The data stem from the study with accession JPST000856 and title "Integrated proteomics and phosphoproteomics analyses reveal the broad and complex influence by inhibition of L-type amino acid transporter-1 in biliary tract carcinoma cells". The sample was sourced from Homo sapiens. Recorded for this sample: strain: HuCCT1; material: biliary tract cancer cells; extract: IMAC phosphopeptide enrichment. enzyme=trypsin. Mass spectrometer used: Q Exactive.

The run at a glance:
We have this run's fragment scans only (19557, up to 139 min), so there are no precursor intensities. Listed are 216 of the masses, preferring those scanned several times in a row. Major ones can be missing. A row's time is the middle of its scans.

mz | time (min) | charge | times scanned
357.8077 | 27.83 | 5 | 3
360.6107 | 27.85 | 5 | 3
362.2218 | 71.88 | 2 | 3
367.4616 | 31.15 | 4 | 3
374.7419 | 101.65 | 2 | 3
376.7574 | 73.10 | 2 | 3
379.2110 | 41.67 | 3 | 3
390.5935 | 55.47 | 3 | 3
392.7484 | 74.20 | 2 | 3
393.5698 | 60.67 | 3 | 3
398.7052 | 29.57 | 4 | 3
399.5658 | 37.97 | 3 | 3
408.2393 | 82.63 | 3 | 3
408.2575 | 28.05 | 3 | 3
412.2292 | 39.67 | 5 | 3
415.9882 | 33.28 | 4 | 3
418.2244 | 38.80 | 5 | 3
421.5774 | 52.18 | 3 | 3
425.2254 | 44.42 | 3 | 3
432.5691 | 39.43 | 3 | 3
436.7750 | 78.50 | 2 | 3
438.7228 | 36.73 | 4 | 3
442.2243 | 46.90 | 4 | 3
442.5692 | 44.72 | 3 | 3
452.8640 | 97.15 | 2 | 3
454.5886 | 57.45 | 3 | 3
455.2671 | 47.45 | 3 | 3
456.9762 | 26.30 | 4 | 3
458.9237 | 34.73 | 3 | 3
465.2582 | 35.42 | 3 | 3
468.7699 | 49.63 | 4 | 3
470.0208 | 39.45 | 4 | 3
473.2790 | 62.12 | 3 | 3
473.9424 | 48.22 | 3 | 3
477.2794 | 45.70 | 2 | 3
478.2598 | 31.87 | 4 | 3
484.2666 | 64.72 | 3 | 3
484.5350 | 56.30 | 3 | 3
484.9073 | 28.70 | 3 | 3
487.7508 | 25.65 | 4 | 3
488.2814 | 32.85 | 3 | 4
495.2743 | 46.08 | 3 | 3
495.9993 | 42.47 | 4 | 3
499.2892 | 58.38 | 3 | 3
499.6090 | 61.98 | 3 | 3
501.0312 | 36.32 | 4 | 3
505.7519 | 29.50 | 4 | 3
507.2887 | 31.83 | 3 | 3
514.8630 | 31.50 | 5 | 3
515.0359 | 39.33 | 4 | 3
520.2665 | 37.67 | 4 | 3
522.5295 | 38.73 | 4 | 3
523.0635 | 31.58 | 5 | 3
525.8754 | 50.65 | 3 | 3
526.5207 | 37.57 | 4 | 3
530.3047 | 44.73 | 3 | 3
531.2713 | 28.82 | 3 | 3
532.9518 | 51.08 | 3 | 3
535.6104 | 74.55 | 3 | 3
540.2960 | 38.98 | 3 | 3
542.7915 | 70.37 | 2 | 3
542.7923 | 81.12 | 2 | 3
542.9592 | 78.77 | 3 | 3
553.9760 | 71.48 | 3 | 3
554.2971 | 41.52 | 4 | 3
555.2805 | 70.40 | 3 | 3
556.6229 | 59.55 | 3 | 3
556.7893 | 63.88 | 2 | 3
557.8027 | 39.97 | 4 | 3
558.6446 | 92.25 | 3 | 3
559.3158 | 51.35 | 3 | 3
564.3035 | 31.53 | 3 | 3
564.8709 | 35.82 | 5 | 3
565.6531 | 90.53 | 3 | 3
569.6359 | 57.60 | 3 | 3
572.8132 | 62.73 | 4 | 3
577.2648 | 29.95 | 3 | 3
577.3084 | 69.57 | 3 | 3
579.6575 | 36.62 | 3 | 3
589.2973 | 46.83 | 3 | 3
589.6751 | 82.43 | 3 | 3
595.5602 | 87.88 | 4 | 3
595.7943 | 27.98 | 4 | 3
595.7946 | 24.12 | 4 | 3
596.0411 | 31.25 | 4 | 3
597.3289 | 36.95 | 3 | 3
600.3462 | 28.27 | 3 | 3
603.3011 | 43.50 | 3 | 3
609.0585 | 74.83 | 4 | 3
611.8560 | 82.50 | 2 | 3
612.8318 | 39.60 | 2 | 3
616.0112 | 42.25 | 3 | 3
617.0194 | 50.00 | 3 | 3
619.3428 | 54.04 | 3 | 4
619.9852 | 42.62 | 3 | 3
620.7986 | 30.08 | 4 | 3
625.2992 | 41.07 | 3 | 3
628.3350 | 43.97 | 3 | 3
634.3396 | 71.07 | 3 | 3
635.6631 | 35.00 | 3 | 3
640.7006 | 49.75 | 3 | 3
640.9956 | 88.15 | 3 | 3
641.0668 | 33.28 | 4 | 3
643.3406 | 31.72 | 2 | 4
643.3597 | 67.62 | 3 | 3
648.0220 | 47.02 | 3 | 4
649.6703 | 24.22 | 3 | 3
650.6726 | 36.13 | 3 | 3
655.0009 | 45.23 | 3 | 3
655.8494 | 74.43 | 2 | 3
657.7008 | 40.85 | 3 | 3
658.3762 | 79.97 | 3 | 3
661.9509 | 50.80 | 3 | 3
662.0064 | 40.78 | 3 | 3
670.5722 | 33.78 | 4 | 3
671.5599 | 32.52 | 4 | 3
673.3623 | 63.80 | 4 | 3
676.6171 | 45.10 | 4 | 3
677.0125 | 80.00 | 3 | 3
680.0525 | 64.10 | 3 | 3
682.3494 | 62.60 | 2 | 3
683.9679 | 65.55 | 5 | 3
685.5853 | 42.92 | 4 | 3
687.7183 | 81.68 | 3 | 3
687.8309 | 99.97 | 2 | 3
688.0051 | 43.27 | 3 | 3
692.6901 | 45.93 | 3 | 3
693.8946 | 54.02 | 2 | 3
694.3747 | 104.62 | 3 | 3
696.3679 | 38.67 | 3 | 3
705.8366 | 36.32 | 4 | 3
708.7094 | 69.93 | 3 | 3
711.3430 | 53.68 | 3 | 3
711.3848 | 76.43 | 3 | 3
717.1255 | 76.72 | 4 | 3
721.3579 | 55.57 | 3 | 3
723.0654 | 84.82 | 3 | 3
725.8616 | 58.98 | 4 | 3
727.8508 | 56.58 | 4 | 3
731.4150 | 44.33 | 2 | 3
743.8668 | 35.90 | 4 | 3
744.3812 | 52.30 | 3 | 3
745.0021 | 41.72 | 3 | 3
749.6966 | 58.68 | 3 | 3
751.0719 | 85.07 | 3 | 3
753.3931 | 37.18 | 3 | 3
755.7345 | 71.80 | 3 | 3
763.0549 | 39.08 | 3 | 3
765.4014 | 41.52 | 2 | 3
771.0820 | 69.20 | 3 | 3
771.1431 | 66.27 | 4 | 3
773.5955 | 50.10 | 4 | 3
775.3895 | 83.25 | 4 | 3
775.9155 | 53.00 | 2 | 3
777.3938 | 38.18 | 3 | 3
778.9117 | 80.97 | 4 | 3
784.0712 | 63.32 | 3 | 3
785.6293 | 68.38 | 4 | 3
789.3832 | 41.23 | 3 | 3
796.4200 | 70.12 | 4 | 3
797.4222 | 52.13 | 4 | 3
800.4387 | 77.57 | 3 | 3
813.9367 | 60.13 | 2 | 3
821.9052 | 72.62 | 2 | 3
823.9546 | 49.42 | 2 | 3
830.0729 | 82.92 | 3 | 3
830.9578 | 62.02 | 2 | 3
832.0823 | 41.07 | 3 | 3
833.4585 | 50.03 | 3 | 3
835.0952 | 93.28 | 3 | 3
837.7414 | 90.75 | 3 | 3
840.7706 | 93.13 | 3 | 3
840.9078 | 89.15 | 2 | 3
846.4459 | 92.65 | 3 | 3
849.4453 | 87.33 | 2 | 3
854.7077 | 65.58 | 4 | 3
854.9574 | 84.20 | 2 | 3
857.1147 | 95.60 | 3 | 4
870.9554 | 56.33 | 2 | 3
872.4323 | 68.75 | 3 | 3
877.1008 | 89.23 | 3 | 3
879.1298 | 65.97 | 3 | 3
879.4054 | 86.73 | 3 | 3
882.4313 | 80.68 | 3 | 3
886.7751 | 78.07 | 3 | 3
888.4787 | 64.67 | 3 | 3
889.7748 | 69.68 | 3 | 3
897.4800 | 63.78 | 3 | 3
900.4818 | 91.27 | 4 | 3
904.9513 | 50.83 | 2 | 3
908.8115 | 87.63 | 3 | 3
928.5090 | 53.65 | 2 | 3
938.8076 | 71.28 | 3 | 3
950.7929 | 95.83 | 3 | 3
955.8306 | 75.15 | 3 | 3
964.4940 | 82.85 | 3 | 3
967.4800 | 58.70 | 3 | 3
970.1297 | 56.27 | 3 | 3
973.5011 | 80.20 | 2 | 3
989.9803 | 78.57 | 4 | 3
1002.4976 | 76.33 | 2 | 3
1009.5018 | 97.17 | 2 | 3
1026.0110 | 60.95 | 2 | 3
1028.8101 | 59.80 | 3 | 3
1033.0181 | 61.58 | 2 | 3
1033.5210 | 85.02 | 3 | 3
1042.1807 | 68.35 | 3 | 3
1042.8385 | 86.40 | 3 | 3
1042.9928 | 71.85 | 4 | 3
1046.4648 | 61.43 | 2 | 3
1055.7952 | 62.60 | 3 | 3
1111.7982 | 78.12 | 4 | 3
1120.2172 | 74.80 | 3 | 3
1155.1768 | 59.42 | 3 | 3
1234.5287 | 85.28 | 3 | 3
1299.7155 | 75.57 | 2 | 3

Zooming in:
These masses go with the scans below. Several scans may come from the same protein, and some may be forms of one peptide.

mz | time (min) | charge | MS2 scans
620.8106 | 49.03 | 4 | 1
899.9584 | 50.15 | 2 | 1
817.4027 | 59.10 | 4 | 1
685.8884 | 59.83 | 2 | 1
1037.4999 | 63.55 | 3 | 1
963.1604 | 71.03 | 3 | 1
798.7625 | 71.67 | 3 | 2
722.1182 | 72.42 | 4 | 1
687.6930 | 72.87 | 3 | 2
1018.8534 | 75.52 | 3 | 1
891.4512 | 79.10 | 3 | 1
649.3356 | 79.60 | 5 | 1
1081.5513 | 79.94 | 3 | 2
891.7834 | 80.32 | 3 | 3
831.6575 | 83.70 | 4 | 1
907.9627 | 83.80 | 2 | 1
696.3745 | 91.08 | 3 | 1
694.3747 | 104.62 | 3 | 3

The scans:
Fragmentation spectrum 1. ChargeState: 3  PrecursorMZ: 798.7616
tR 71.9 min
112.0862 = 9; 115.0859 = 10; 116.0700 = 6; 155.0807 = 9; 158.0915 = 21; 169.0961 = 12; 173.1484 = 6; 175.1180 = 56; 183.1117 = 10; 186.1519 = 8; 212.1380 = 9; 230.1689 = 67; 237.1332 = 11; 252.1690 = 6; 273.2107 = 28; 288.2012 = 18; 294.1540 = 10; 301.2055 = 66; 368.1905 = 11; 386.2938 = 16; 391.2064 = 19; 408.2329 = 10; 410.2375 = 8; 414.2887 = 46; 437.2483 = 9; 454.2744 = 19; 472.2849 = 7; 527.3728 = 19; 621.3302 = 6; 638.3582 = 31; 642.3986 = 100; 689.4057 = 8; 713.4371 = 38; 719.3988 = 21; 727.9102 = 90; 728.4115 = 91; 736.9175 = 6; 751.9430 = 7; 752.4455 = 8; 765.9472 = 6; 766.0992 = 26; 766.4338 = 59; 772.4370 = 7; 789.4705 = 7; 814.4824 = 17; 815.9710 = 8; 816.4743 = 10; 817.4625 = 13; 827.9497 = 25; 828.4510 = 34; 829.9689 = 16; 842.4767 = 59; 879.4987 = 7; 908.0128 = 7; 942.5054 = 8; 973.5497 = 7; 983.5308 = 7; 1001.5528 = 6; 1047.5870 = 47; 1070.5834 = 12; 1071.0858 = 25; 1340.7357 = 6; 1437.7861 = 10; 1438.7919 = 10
Top candidate: [+229.1629]-AILDAEPGPRPALQPS[+79.9663]PSIR
How sure: leaning
Lower-ranked matches: [+229.1629]-AILDAEPGPRPALQPSPS[+79.9663]IR (doubtful)
The peaks do not settle the modification site.
Source protein: TBC1 domain family member 10A (TBC1D10A, Q9BXI6)
Annotation, assuming the first:
112.0862: immonium R-NH3
155.0807: internal PG
158.0915: y1-NH3
169.0961: internal PA
175.1180: y1
230.1689: cleaved tag
273.2107: a1
288.2012: y2
301.2055: b1
386.2938: a2
408.2329: internal PGPR
410.2375: internal PALQ
414.2887: b2
454.2744: y4-H2O
472.2849: y4
527.3728: b3
638.3582: y6-H3PO4
642.3986: b4
713.4371: b5
727.9102: y14-H3PO4 2+
728.4115: y14-H3PO4 2+ isotope
765.9472: b13 2+
766.0992: precursor-H3PO4 3+
766.4338: precursor-H3PO4 3+ isotope
814.4824: a6
827.9497: y16-H3PO4 2+
828.4510: y16-H3PO4 2+ isotope
829.9689: b14 2+
842.4767: b6
879.4987: y8-H3PO4
1047.5870: y10-H3PO4

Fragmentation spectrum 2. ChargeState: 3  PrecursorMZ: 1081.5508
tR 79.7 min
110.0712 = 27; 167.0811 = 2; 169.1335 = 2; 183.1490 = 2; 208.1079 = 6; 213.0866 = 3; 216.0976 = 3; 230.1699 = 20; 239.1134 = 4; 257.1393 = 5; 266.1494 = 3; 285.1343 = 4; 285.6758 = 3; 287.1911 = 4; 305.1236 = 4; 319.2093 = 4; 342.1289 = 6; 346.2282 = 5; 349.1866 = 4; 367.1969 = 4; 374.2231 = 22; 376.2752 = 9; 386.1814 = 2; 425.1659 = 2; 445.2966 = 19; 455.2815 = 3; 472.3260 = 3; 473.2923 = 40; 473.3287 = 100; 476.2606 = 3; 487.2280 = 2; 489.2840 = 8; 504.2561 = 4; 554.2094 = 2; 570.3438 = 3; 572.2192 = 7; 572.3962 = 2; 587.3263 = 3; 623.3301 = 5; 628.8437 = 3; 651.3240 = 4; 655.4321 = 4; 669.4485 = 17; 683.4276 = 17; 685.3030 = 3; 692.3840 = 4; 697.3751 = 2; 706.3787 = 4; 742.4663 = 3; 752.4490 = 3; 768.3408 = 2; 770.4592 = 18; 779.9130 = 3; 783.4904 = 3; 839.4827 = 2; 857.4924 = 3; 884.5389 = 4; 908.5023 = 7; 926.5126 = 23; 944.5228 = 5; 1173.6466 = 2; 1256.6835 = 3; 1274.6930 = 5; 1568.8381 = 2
Top candidate: [+229.1629]-GSVPLSSSPPAT[+79.9663]HFPDETEITNPVPK[+229.1629]
How sure: leaning
Lower-ranked matches: [+229.1629]-GSVPLSSSPPATHFPDET[+79.9663]EITNPVPK[+229.1629] (doubtful); [+229.1629]-GSVPLSSS[+79.9663]PPATHFPDETEITNPVPK[+229.1629] (doubtful)
The peaks do not settle the modification site.
Source protein: DNA topoisomerase 2-alpha (TOP2A, P11388)
Annotation, assuming the first:
110.0712: immonium H
213.0866: internal PD
216.0976: internal TN
230.1699: cleaved tag
257.1393: internal HF-CO
266.1494: internal PPA
285.1343: internal HF
287.1911: b1
342.1289: internal PDE
346.2282: a2
374.2231: b2
376.2752: y1
445.2966: a3
455.2815: b3-H2O
473.2923: b3
473.3287: y2
570.3438: b4
572.2192: internal PDETE
572.3962: y3
655.4321: a5
669.4485: y4
683.4276: b5
685.3030: internal PDETEI
742.4663: a6
752.4490: b6-H2O
770.4592: b6
783.4904: y5
839.4827: b7-H2O
857.4924: b7
884.5389: y6
926.5126: b8-H2O
944.5228: b8
1568.8381: y12

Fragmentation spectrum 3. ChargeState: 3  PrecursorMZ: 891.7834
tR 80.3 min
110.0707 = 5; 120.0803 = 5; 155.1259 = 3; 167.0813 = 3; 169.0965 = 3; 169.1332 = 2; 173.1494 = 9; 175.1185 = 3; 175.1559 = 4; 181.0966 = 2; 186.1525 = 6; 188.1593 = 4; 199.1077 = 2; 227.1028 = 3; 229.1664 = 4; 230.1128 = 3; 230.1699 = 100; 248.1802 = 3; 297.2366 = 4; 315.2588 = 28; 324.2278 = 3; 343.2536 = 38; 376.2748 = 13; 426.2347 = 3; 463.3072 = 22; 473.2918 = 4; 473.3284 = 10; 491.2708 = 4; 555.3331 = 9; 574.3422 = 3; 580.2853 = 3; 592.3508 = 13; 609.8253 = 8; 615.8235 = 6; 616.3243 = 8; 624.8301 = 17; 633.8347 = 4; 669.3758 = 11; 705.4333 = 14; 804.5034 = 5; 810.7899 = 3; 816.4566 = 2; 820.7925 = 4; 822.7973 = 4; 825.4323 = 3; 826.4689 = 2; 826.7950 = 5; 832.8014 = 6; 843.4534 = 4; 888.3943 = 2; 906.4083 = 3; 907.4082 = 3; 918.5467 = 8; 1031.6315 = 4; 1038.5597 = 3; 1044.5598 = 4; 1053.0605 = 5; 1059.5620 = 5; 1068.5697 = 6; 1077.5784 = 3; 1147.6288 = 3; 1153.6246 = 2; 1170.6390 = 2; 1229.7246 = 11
Top candidate: [+229.1629]-LPN[+0.9840]NSS[+79.9663]RPS[+79.9663]TPTINVLESK[+229.1629]
How sure: fairly confident
Source protein: Histone-lysine N-methyltransferase EZH2 (EZH2, Q15910)
Annotation:
230.1699: cleaved tag
315.2588: a1
343.2536: b1
376.2748: y1
426.2347: internal PTIN
463.3072: y2
491.2708: b7-H3PO4 2+
555.3331: b3
574.3422: y3-H2O
592.3508: y3
669.3758: b4
705.4333: y4
804.5034: y5
825.4323: b6-H3PO4
918.5467: y6
1031.6315: y7
1229.7246: y9

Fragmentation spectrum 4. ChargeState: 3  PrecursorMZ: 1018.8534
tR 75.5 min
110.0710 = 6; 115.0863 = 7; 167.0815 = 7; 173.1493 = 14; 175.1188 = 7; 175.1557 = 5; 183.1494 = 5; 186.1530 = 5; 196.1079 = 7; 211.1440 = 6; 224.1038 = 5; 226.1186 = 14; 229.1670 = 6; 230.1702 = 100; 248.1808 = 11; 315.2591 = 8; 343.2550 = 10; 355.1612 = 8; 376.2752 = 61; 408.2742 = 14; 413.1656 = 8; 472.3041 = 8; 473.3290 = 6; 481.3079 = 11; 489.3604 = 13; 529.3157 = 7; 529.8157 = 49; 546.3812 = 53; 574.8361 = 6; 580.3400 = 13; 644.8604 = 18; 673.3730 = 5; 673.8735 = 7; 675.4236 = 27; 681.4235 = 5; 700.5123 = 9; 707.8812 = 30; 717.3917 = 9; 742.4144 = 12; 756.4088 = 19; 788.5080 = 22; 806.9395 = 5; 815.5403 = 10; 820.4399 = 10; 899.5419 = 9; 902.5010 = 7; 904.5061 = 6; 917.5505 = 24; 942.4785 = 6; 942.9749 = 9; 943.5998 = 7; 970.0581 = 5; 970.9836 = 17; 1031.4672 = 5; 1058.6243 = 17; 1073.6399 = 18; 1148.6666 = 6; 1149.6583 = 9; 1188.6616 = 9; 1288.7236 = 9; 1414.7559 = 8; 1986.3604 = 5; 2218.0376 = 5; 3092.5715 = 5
Top candidate: [+229.1629]-IK[+229.1629]NEN[+0.9840]T[+79.9663]EGSPQEDGVELEGLK[+229.1629]
How sure: leaning
Lower-ranked matches: [+229.1629]-IK[+229.1629]N[+0.9840]ENT[+79.9663]EGSPQEDGVELEGLK[+229.1629] (doubtful)
Source protein: DNA topoisomerase 2-alpha (TOP2A, P11388)
Annotation, assuming the first:
226.1186: internal PQ
230.1702: cleaved tag
315.2591: a1
343.2550: b1
355.1612: internal PQE
376.2752: y1
472.3041: b4 2+
489.3604: y2
529.8157: b5 2+
546.3812: y3
675.4236: y4
700.5123: b2
707.8812: b9-H3PO4 2+
756.4088: b10-H3PO4 2+
788.5080: y5
820.4399: b11-H3PO4 2+
899.5419: y6-H2O
917.5505: y6
942.4785: b13-H3PO4 2+
942.9749: b13-H3PO4 2+ isotope
943.5998: b4
970.9836: b14-H3PO4 2+
1058.6243: b5
1073.6399: y8
1188.6616: y9
1414.7559: b9-H3PO4

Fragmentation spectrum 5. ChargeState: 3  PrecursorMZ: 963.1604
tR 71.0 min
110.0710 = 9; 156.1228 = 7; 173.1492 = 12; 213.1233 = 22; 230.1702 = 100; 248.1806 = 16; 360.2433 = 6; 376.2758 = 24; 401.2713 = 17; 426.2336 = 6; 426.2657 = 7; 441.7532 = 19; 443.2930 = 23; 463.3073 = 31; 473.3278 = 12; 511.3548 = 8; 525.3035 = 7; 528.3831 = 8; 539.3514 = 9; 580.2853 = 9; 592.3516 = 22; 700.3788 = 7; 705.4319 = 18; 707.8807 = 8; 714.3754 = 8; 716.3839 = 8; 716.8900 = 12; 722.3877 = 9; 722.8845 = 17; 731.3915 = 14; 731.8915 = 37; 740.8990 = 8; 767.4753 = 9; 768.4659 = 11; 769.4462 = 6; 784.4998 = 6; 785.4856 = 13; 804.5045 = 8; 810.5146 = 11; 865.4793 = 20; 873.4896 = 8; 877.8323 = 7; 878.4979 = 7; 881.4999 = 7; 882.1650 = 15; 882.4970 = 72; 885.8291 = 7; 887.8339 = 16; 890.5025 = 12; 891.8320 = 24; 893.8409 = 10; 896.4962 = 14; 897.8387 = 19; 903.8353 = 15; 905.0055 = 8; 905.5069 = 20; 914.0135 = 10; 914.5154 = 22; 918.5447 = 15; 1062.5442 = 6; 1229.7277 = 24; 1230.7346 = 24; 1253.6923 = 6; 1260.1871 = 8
Top candidate: [+229.1629]-GRLPNN[+0.9840]S[+79.9663]SRPS[+79.9663]TPTINVLESK[+229.1629] as its M+1 isotope
How sure: leaning
Source protein: Histone-lysine N-methyltransferase EZH2 (EZH2, Q15910), if the peptide is right
Annotation:
230.1702: cleaved tag
376.2758: y1
426.2336: internal PTIN
426.2657: b2-NH3
441.7532: b6 2+
443.2930: b2
463.3073: y2
525.3035: internal PTINV
528.3831: a3
539.3514: b3-NH3
592.3516: y3
705.4319: y4
767.4753: b5
804.5045: y5
865.4793: b6-NH3
882.4970: b6
918.5447: y6
1229.7277: y9
1230.7346: y9 isotope

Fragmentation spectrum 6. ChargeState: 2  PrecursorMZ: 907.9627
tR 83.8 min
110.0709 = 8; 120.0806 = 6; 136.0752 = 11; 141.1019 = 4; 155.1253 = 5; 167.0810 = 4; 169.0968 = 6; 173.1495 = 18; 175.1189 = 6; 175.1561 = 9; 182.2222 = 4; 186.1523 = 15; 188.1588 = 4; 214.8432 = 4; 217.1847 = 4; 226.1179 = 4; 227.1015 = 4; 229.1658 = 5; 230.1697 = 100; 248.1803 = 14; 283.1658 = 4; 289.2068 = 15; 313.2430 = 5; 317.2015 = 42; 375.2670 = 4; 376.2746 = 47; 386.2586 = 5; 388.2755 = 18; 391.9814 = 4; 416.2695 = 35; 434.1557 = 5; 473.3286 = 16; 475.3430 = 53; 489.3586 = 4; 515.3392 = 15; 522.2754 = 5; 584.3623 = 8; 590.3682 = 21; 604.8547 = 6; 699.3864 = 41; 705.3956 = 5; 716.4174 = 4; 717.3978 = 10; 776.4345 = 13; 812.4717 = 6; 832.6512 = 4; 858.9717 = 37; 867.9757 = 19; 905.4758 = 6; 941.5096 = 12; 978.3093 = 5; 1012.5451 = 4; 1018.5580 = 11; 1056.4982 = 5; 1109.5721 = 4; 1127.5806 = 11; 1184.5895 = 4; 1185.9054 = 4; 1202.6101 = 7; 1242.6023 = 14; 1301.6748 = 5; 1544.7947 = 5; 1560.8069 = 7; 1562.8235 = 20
Top candidate: [+229.1629]-SVVS[+79.9663]DLEADDVK[+229.1629]
How sure: confident
Source protein: DNA topoisomerase 2-alpha (TOP2A, P11388)
Annotation:
230.1697: cleaved tag
289.2068: a1
317.2015: b1
376.2746: y1
388.2755: a2
416.2695: b2
475.3430: y2
515.3392: b3
584.3623: b4-H3PO4
590.3682: y3
699.3864: b5-H3PO4
705.3956: y4
776.4345: y5
812.4717: b6-H3PO4
858.9717: precursor-H3PO4 2+
905.4758: y6
941.5096: b7-H3PO4
1012.5451: b8-H3PO4
1018.5580: y7
1127.5806: b9-H3PO4
1202.6101: y9-H3PO4
1242.6023: b10-H3PO4
1301.6748: y10-H3PO4

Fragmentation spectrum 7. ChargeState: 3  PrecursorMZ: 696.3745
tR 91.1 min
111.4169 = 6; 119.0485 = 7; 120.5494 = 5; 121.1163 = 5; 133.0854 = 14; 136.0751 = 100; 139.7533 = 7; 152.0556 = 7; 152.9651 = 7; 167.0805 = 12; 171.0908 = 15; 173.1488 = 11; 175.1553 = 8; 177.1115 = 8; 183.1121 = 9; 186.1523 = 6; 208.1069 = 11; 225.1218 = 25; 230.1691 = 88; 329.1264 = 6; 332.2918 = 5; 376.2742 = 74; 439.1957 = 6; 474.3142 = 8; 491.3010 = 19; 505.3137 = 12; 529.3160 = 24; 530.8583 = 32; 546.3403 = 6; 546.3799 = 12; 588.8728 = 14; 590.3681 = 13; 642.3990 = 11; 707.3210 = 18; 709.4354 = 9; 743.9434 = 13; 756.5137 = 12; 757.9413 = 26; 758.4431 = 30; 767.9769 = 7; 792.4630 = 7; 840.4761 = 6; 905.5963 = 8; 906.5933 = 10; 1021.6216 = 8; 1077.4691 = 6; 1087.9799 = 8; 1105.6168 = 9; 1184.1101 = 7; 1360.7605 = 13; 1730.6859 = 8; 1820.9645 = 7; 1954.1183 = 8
Top candidate: [+42.0106]-SLYPS[+79.9663]LEDLK[+229.1629]VDK[+229.1629]
How sure: confident
Source protein: Syntenin-1 (SDCBP, O00560)
Annotation:
136.0751: immonium Y
225.1218: b2-H2O
230.1691: cleaved tag
376.2742: y1
474.3142: y4 2+
491.3010: y2
530.8583: y5 2+
590.3681: y3
709.4354: y8 2+
743.9434: y9-H3PO4 2+

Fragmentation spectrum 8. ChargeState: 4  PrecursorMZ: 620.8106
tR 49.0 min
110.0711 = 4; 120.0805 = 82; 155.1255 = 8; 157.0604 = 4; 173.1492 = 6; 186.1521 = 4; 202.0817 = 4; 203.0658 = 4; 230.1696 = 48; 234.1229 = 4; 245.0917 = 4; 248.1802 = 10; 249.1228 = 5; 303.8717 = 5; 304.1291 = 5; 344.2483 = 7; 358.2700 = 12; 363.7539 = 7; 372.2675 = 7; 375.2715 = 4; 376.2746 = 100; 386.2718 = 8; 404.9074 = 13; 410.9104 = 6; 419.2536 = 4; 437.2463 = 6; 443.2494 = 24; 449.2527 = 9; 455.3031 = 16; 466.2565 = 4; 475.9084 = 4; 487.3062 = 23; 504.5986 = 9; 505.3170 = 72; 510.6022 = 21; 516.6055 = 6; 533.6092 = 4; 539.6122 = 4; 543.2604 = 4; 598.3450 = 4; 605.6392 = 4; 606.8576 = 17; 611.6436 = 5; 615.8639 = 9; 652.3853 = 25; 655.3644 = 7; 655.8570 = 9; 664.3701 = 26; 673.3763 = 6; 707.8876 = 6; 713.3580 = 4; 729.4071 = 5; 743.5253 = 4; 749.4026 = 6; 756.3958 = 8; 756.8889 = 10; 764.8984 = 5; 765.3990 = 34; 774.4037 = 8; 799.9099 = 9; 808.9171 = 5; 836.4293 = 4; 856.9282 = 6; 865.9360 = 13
Top candidate: [+229.1629]-RK[+229.1629]PS[+79.9663]TSDDSDSNFEK[+229.1629]
How sure: fairly confident
Lower-ranked matches: [+229.1629]-RK[+229.1629]PSTS[+79.9663]DDSDSNFEK[+229.1629] (doubtful)
The peaks do not settle the modification site.
Source protein: DNA topoisomerase 2-alpha (TOP2A, P11388)
Annotation, assuming the first:
120.0805: immonium F
202.0817: internal SN
203.0658: internal SD
230.1696: cleaved tag
363.7539: b2-NH3 2+
372.2675: b2 2+
376.2746: y1
386.2718: b1
455.3031: b4-H3PO4 2+
475.9084: b8 3+
487.3062: y2-H2O
505.3170: y2
543.2604: b10 3+
606.8576: b7-H3PO4 2+
652.3853: y3
664.3701: b8-H3PO4 2+
707.8876: b9-H3PO4 2+
713.3580: b8 2+
743.5253: b2
749.4026: y4-NH3
765.3990: b10-H3PO4 2+
808.9171: b11-H3PO4 2+
836.4293: y5-NH3
865.9360: b12-H3PO4 2+

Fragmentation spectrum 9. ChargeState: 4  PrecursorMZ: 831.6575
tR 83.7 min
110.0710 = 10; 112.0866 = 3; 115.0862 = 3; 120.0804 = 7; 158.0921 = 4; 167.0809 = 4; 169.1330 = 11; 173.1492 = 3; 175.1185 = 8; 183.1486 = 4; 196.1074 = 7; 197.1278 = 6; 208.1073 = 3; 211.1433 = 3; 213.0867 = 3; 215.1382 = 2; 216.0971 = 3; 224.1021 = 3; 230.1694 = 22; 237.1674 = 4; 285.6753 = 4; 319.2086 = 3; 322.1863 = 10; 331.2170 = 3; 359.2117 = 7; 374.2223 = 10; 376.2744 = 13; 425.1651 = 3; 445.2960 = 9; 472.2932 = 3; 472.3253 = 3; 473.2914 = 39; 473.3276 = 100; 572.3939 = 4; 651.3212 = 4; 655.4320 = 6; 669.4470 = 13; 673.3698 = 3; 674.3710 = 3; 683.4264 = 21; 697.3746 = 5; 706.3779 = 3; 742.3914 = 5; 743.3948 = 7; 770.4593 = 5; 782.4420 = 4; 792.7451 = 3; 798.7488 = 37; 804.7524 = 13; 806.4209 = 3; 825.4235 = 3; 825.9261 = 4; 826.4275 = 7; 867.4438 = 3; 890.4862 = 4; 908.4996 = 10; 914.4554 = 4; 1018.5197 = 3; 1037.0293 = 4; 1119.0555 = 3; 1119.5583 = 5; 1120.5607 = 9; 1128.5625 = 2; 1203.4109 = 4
Top candidate: [+229.1629]-GSVPLSS[+79.9663]S[+79.9663]PPATHFPDETEITNPVPK[+229.1629] as its M+1 isotope
How sure: doubtful
Lower-ranked matches: [+229.1629]-GSVPLSSS[+79.9663]PPATHFPDETEIT[+79.9663]NPVPK[+229.1629] as its M+1 isotope (doubtful); [+229.1629]-GSVPLSSS[+79.9663]PPATHFPDET[+79.9663]EITNPVPK[+229.1629] as its M+1 isotope (doubtful); [+229.1629]-GSVPLSSS[+79.9663]PPAT[+79.9663]HFPDETEITNPVPK[+229.1629] as its M+1 isotope (doubtful)
The peaks do not settle the modification site.
Source protein: DNA topoisomerase 2-alpha (TOP2A, P11388), if the peptide is right
Annotation, assuming the first:
110.0710: immonium H
120.0804: immonium F
169.1330: internal VP-CO
183.1486: internal PL-CO
197.1278: internal VP
211.1433: internal PL
213.0867: internal PD
215.1382: internal IT
216.0971: internal TN
230.1694: cleaved tag
237.1674: y2 2+
374.2223: b2
376.2744: y1
445.2960: a3
473.2914: b3
473.3276: y2
572.3939: y3
651.3212: internal PPATHF
655.4320: a5
669.4470: y4
683.4264: b5
770.4593: b6

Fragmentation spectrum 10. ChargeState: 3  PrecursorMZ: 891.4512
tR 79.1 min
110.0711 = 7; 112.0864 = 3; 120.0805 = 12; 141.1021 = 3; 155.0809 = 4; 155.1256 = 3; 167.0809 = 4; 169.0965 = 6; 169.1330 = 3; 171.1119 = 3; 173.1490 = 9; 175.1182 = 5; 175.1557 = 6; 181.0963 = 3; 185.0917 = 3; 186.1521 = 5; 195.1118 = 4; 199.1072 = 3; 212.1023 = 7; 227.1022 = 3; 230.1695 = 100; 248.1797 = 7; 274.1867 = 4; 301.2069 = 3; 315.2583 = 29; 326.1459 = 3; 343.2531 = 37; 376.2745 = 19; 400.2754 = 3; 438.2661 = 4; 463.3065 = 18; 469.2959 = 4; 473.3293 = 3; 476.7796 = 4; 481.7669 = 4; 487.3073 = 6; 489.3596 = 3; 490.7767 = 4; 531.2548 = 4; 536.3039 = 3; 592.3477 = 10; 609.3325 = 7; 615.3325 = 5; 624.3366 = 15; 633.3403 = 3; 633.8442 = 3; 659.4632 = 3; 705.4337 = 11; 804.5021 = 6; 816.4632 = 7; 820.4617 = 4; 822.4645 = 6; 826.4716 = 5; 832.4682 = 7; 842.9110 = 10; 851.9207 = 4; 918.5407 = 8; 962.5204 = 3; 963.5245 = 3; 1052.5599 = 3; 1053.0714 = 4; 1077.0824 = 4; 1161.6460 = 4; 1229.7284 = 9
Top candidate: [+229.1629]-LPNNS[+79.9663]SRPST[+79.9663]PTINVLESK[+229.1629]
How sure: doubtful
Lower-ranked matches: [+229.1629]-LPNNSS[+79.9663]RPST[+79.9663]PTINVLESK[+229.1629] (doubtful); [+229.1629]-LPNNS[+79.9663]SRPS[+79.9663]TPTINVLESK[+229.1629] (doubtful); [+229.1629]-LPNNSS[+79.9663]RPS[+79.9663]TPTINVLESK[+229.1629] (doubtful)
The peaks do not settle the modification site.
Source protein: Histone-lysine N-methyltransferase EZH2 (EZH2, Q15910), if the peptide is right
Annotation, assuming the first:
112.0864: immonium R-NH3
230.1695: cleaved tag
315.2583: a1
326.1459: internal PNN
343.2531: b1
376.2745: y1
463.3065: y2
490.7767: b7-H3PO4 2+
531.2548: b7-NH3 2+
592.3477: y3
705.4337: y4
804.5021: y5
918.5407: y6
1229.7284: y9

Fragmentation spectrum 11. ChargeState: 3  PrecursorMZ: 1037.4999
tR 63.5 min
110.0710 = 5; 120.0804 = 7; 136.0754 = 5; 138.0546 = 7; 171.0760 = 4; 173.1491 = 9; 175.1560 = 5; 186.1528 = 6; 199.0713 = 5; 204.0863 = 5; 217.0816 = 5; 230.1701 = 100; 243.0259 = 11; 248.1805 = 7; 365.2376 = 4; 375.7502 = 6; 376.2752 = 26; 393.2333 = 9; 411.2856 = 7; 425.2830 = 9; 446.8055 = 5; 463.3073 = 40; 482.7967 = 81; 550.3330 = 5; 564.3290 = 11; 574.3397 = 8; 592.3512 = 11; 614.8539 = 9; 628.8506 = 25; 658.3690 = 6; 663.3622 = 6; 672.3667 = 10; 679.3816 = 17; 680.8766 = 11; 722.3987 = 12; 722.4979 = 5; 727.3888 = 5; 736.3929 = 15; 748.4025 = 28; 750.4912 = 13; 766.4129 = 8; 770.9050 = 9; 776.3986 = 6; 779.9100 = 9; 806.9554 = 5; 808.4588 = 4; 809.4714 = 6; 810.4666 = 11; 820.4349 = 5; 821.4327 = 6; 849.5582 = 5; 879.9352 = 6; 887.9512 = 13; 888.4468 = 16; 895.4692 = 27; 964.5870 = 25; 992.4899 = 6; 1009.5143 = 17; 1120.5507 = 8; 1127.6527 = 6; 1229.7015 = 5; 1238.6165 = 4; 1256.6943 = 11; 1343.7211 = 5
Top candidate: [+229.1629]-YK[+229.1629]VDYESQSTDTQNFS[+79.9663]SESK[+229.1629]
How sure: fairly confident
Source protein: Insulin-like growth factor-binding protein 3 (IGFBP3, P17936)
Annotation:
120.0804: immonium F
136.0754: immonium Y
199.0713: internal ES-H2O
217.0816: internal ES
230.1701: cleaved tag
365.2376: a1
375.7502: b2 2+
376.2752: y1
393.2333: b1
425.2830: b3 2+
463.3073: y2
482.7967: b4 2+
564.3290: b5 2+
574.3397: y3-H2O
592.3512: y3
628.8506: b6 2+
663.3622: b7-H2O 2+
672.3667: b7 2+
679.3816: y4
722.4979: a2
727.3888: b8-H2O 2+
736.3929: b8 2+
748.4025: y5-H3PO4
750.4912: b2
770.9050: b9-H2O 2+
779.9100: b9 2+
821.4327: b10-H2O 2+
849.5582: b3
887.9512: b11 2+
888.4468: b11 2+ isotope
895.4692: y6-H3PO4
964.5870: b4
1009.5143: y7-H3PO4
1127.6527: b5
1238.6165: y9-H3PO4
1256.6943: b6
1343.7211: b7

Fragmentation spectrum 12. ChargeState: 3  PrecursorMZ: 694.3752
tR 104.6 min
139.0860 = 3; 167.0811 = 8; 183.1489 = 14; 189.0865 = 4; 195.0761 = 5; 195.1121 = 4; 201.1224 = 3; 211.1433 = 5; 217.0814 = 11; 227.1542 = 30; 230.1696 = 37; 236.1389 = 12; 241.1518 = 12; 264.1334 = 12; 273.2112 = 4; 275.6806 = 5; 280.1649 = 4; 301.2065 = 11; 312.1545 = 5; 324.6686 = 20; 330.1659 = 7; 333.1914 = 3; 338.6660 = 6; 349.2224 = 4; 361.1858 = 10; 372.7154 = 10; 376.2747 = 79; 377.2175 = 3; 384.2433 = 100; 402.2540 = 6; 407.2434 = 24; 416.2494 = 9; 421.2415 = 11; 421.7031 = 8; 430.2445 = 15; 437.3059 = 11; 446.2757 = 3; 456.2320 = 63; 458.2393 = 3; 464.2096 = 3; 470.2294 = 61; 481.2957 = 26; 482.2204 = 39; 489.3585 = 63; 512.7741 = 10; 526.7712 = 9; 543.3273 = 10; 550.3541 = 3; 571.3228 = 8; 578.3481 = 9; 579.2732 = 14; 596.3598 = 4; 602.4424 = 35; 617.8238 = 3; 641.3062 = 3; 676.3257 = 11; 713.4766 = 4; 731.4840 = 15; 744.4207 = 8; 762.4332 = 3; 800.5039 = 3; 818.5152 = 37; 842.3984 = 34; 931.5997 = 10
Top candidate: [+229.1629]-AT[+79.9663]PPPS[+79.9663]PLLSELLK[+229.1629]
How sure: confident
Source protein: Isoform 2 of Bromodomain-containing protein 8 (BRD8, Q9H0E9-2) (or a close relative)
Annotation:
183.1489: internal PL-CO
189.0865: internal SE-CO
195.1121: internal PP
201.1224: internal LS
211.1433: internal PL
217.0814: internal SE
230.1696: cleaved tag
273.2112: a1
301.2065: b1
312.1545: internal LSE-H2O
330.1659: internal LSE
376.2747: y1
384.2433: b2-H3PO4
464.2096: b2-H2O
481.2957: b3-H3PO4
482.2204: b2
489.3585: y2
578.3481: b4-H3PO4
579.2732: b3
602.4424: y3
676.3257: b4
713.4766: y4-H2O
731.4840: y4
800.5039: y5-H2O
818.5152: y5
842.3984: b6-H3PO4
931.5997: y6

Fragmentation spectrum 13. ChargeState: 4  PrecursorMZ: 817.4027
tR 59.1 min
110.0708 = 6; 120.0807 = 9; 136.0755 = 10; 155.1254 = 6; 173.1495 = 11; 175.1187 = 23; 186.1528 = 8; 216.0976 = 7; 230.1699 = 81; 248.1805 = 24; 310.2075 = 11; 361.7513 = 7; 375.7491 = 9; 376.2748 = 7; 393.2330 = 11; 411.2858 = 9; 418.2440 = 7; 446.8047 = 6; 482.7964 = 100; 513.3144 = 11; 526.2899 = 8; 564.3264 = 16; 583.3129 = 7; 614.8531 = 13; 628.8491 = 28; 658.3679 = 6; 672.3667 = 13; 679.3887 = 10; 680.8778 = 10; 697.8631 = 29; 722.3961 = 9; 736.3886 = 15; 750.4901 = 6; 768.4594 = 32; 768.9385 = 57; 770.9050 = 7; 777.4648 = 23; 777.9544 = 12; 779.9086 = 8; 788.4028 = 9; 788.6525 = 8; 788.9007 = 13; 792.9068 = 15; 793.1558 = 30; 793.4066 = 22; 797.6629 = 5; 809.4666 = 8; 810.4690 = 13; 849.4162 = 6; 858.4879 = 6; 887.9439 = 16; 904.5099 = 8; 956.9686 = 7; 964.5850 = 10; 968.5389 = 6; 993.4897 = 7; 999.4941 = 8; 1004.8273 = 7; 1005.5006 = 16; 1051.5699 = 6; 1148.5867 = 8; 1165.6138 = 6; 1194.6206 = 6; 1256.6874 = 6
Against scan 11, the neutral mass is about 156.10 Da heavier. Shared peaks include scan 11's b4 2+, b5 2+, b6, b6 2+, b7 2+, b8 2+, b9 2+ and b11 2+.
Top candidate: [+229.1629]-YK[+229.1629]VDYESQSTDTQNFS[+79.9663]SESK[+229.1629]R
How sure: leaning
Lower-ranked matches: [+229.1629]-YK[+229.1629]VDYESQSTDTQNFSS[+79.9663]ESK[+229.1629]R (doubtful); [+229.1629]-YK[+229.1629]VDYESQSTDTQNFSSES[+79.9663]K[+229.1629]R (doubtful)
The peaks do not settle the modification site.
Source protein: Insulin-like growth factor-binding protein 3 (IGFBP3, P17936)
Annotation, assuming the first:
120.0807: immonium F
136.0755: immonium Y
175.1187: y1
216.0976: internal SQ
230.1699: cleaved tag
310.2075: y3 2+
375.7491: b2 2+
393.2330: b1
418.2440: y5 2+
482.7964: b4 2+
526.2899: y7-H3PO4 2+
564.3264: b5 2+
583.3129: y8-H3PO4 2+
628.8491: b6 2+
672.3667: b7 2+
697.8631: y10-H3PO4 2+
736.3886: b8 2+
750.4901: b2
770.9050: b9-H2O 2+
779.9086: b9 2+
792.9068: precursor-H3PO4 4+
793.1558: precursor-H3PO4 4+ isotope
793.4066: precursor-H3PO4 4+ 2nd isotope
849.4162: y13-H3PO4 2+
887.9439: b11 2+
904.5099: y6-H3PO4
956.9686: y15-H3PO4 2+
964.5850: b4
993.4897: b13-H2O 2+
1051.5699: y7-H3PO4
1165.6138: y8-H3PO4
1256.6874: b6

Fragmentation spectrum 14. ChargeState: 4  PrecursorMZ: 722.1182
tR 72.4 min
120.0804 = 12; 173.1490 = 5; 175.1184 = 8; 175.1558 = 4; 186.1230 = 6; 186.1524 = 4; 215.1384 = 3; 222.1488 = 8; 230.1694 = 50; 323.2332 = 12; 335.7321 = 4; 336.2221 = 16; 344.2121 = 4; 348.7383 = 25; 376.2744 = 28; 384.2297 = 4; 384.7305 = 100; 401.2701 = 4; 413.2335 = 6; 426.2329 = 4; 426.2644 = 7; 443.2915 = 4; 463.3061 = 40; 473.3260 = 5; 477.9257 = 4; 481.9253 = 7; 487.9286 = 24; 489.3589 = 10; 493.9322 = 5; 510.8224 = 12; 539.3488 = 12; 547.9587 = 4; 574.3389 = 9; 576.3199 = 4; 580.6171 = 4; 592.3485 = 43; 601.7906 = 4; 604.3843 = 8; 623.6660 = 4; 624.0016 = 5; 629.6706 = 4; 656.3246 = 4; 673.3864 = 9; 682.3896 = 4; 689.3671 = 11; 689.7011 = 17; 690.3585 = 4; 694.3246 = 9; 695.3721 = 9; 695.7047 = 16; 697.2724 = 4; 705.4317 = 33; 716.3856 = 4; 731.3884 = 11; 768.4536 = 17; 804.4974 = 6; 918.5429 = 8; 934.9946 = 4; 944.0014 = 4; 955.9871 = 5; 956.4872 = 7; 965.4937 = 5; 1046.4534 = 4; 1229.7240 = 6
Top candidate: [+229.1629]-GRLPNNSS[+79.9663]RPST[+79.9663]PTINVLESK[+229.1629]
How sure: doubtful
Lower-ranked matches: [+229.1629]-GRLPNNSSRPS[+79.9663]T[+79.9663]PTINVLESK[+229.1629] (doubtful); [+229.1629]-GRLPNNS[+79.9663]SRPST[+79.9663]PTINVLESK[+229.1629] (doubtful)
The peaks do not settle the modification site.
Source protein: Histone-lysine N-methyltransferase EZH2 (EZH2, Q15910), if the peptide is right
Annotation, assuming the first:
222.1488: b2 2+
230.1694: cleaved tag
344.2121: y4-H2O 2+
376.2744: y1
426.2329: internal PTIN
426.2644: b2-NH3
443.2915: b2
463.3061: y2
539.3488: b3-NH3
574.3389: y3-H2O
592.3485: y3
705.4317: y4
804.4974: y5
918.5429: y6
1229.7240: y9

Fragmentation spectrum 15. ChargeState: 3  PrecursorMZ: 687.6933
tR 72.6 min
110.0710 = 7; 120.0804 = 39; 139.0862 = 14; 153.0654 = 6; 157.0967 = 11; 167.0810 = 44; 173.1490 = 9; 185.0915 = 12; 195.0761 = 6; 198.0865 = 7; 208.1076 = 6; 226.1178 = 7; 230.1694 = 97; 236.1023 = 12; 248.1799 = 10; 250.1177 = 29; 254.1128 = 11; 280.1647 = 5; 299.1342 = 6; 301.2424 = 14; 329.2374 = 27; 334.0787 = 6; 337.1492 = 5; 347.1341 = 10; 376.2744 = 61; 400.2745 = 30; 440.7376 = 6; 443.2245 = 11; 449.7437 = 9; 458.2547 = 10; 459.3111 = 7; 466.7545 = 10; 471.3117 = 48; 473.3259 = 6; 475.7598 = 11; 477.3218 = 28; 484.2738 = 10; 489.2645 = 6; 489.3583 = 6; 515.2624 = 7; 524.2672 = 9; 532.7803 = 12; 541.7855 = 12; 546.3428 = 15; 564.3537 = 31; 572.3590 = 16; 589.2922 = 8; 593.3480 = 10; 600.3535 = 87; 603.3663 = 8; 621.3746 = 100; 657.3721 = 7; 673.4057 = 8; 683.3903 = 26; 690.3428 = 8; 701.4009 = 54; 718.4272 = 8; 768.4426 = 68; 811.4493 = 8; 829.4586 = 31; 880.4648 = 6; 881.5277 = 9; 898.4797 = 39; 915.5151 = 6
Top candidate: [+229.1629]-VAAETQS[+79.9663]PSLFGSTK[+229.1629]
How sure: confident
Source protein: Nuclear pore complex protein Nup50 (NUP50, Q9UKX7)
Annotation:
120.0804: immonium F
157.0967: internal PS-CO
167.0810: internal PS-H2O
185.0915: internal PS
230.1694: cleaved tag
301.2424: a1
329.2374: b1
376.2744: y1
400.2745: b2
459.3111: y2-H2O
471.3117: b3
477.3218: y2
546.3428: y3-H2O
564.3537: y3
572.3590: a4
589.2922: internal PSLFGS
600.3535: b4
603.3663: y4-H2O
621.3746: y4
673.4057: a5
683.3903: b5-H2O
701.4009: b5
768.4426: y5
811.4493: b6-H2O
829.4586: b6
881.5277: y6
898.4797: b7-H3PO4

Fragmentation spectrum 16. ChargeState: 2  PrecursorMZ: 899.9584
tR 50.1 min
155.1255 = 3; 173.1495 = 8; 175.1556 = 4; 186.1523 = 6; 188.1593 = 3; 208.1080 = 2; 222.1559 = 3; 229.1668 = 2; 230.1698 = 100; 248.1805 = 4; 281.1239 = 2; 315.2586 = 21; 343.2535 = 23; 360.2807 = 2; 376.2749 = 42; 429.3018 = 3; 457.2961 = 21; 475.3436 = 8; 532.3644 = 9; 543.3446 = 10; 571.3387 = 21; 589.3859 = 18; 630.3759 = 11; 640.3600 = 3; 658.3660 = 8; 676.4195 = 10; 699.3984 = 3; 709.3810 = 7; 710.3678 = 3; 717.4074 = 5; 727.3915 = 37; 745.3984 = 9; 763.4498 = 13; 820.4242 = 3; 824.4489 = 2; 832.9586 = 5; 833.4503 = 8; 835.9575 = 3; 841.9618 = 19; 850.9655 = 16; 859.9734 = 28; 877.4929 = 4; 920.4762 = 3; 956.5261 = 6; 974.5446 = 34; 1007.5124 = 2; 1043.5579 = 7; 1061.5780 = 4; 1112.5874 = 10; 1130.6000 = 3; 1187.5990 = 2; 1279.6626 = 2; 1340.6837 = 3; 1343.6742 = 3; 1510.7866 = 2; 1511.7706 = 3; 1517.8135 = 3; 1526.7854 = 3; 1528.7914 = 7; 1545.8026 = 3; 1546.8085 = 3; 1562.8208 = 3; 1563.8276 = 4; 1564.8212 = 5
Top candidate: [+229.1629]-LNNSS[+79.9663]PNSSGGVK[+229.1629]
How sure: fairly confident
Source protein: RNA polymerase II elongation factor ELL2 (ELL2, O00472)
Annotation:
230.1698: cleaved tag
315.2586: a1
343.2535: b1
376.2749: y1
429.3018: a2
457.2961: b2
475.3436: y2
532.3644: y3
543.3446: a3
571.3387: b3
589.3859: y4
630.3759: a4
640.3600: b4-H2O
658.3660: b4
676.4195: y5
727.3915: b5-H3PO4
763.4498: y6
824.4489: b6-H3PO4
850.9655: precursor-H3PO4 2+
877.4929: y7
956.5261: y8-H2O
974.5446: y8
1043.5579: y9-H3PO4
1130.6000: y10-H3PO4

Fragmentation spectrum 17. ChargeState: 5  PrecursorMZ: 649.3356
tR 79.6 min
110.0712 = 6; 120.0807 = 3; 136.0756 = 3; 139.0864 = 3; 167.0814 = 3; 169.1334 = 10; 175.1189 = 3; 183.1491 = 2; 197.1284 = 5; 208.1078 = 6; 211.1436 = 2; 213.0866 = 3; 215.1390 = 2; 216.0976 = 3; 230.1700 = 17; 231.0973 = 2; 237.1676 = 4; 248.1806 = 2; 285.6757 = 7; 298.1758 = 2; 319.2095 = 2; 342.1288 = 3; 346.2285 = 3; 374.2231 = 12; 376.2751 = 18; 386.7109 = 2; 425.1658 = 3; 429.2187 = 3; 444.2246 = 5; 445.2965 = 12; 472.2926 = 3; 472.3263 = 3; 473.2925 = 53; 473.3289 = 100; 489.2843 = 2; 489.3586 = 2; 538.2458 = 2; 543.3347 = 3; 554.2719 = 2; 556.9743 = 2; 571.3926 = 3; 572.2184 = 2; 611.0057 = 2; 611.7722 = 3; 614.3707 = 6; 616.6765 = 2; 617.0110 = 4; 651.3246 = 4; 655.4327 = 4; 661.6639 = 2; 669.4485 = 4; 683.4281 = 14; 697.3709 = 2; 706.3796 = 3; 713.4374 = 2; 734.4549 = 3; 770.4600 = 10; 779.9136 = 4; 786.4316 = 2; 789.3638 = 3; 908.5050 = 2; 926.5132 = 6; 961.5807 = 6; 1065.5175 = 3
Top candidate: [+229.1629]-GSVPLSSS[+79.9663]PPATHFPDETEITNPVPK[+229.1629]
How sure: tentative
Lower-ranked matches: [+229.1629]-GSVPLSS[+79.9663]SPPATHFPDETEITNPVPK[+229.1629] (doubtful); [+229.1629]-GSVPLSSSPPATHFPDETEIT[+79.9663]NPVPK[+229.1629] (doubtful); [+229.1629]-GSVPLSSSPPATHFPDET[+79.9663]EITNPVPK[+229.1629] (doubtful)
The peaks do not settle the modification site.
Source protein: DNA topoisomerase 2-alpha (TOP2A, P11388)
Annotation, assuming the first:
110.0712: immonium H
120.0807: immonium F
169.1334: internal VP-CO
183.1491: internal PL-CO
197.1284: internal VP
211.1436: internal PL
213.0866: internal PD
215.1390: internal IT
216.0976: internal TN
230.1700: cleaved tag
231.0973: internal ET
237.1676: y2 2+
298.1758: internal PLS
342.1288: internal PDE
346.2285: a2
374.2231: b2
376.2751: y1
445.2965: a3
473.2925: b3
473.3289: y2
554.2719: internal PATHF
572.2184: internal PDETE
651.3246: internal PPATHF
655.4327: a5
669.4485: y4
683.4281: b5
770.4600: b6
926.5132: b8-H3PO4

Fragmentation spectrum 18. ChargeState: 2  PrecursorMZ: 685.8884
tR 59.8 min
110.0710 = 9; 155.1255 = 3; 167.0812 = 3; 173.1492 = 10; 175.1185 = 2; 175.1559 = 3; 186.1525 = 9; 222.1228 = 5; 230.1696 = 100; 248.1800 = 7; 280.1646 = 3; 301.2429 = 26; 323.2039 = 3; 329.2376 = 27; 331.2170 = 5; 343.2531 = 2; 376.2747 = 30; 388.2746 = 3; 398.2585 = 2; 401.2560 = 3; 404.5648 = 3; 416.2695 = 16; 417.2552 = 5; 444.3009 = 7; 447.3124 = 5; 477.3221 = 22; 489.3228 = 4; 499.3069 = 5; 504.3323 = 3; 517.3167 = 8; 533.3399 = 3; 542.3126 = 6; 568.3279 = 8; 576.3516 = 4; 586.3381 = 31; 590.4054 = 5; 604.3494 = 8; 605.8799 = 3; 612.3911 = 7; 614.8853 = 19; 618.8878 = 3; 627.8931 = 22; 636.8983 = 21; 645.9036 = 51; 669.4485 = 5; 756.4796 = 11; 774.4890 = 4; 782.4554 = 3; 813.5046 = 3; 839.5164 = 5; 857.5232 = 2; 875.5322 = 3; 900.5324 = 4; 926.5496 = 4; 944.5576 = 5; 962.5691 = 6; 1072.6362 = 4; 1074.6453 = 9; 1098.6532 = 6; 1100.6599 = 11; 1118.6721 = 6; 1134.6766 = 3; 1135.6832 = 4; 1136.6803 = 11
Top candidate: [+229.1629]-VSTS[+79.9663]PLTK[+229.1629]
How sure: fairly confident
Source protein: Thioredoxin-related transmembrane protein 2 (TMX2, Q9Y320)
Annotation:
230.1696: cleaved tag
301.2429: a1
329.2376: b1
376.2747: y1
388.2746: a2
398.2585: b2-H2O
416.2695: b2
477.3221: y2
489.3228: a3
499.3069: b3-H2O
517.3167: b3
586.3381: b4-H3PO4
590.4054: y3
636.8983: precursor-H3PO4 2+
669.4485: y4-H2O
756.4796: y5-H3PO4
857.5232: y6-H3PO4
944.5576: y7-H3PO4

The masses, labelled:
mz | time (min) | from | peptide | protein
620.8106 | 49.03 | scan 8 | [+229.1629]-RK[+229.1629]PS[+79.9663]TSDDSDSNFEK[+229.1629] (site uncertain) | TOP2A
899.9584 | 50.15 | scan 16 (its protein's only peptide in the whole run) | [+229.1629]-LNNSS[+79.9663]PNSSGGVK[+229.1629] | ELL2 (rests on one peptide)
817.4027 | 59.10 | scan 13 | [+229.1629]-YK[+229.1629]VDYESQSTDTQNFS[+79.9663]SESK[+229.1629]R (site uncertain) | IGFBP3
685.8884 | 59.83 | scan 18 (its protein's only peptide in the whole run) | [+229.1629]-VSTS[+79.9663]PLTK[+229.1629] | TMX2 (rests on one peptide)
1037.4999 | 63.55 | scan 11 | [+229.1629]-YK[+229.1629]VDYESQSTDTQNFS[+79.9663]SESK[+229.1629] | IGFBP3
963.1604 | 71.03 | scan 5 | [+229.1629]-GRLPNN[+0.9840]S[+79.9663]SRPS[+79.9663]TPTINVLESK[+229.1629] as its M+1 isotope (uncertain) | EZH2, if the peptide is right
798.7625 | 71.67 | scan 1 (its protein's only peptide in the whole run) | [+229.1629]-AILDAEPGPRPALQPS[+79.9663]PSIR (site uncertain) | TBC1D10A (rests on one peptide)
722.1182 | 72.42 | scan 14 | [+229.1629]-GRLPNNSS[+79.9663]RPST[+79.9663]PTINVLESK[+229.1629] (only a guess) | EZH2, if the peptide is right
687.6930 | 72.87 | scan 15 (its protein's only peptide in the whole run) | [+229.1629]-VAAETQS[+79.9663]PSLFGSTK[+229.1629] | NUP50 (rests on one peptide)
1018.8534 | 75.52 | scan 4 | [+229.1629]-IK[+229.1629]NEN[+0.9840]T[+79.9663]EGSPQEDGVELEGLK[+229.1629] (uncertain) | TOP2A
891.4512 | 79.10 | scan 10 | [+229.1629]-LPNNS[+79.9663]SRPST[+79.9663]PTINVLESK[+229.1629] (only a guess) | EZH2, if the peptide is right
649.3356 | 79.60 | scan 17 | [+229.1629]-GSVPLSSS[+79.9663]PPATHFPDETEITNPVPK[+229.1629] (site uncertain) | TOP2A
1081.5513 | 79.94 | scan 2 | [+229.1629]-GSVPLSSSPPAT[+79.9663]HFPDETEITNPVPK[+229.1629] (site uncertain) | TOP2A
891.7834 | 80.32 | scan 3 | [+229.1629]-LPN[+0.9840]NSS[+79.9663]RPS[+79.9663]TPTINVLESK[+229.1629] | EZH2
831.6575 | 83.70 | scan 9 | [+229.1629]-GSVPLSS[+79.9663]S[+79.9663]PPATHFPDETEITNPVPK[+229.1629] as its M+1 isotope (only a guess) | TOP2A, if the peptide is right
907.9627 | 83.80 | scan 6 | [+229.1629]-SVVS[+79.9663]DLEADDVK[+229.1629] | TOP2A
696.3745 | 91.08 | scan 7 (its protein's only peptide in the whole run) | [+42.0106]-SLYPS[+79.9663]LEDLK[+229.1629]VDK[+229.1629] | SDCBP (rests on one peptide)
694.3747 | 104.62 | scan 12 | [+229.1629]-AT[+79.9663]PPPS[+79.9663]PLLSELLK[+229.1629] | BRD8 (or a close relative)

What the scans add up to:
- Scans 2, 4, 6, 8 and 17: 4 peptides of DNA topoisomerase 2-alpha (TOP2A, P11388). These scans cover residues 1239-1259, 1374-1411 and 1466-1480 of its 1531 residues. Scan 9 may belong here too.
- Scans 11 and 13: 2 peptides of Insulin-like growth factor-binding protein 3 (IGFBP3, P17936). These scans cover residues 186-206 of its 291 residues.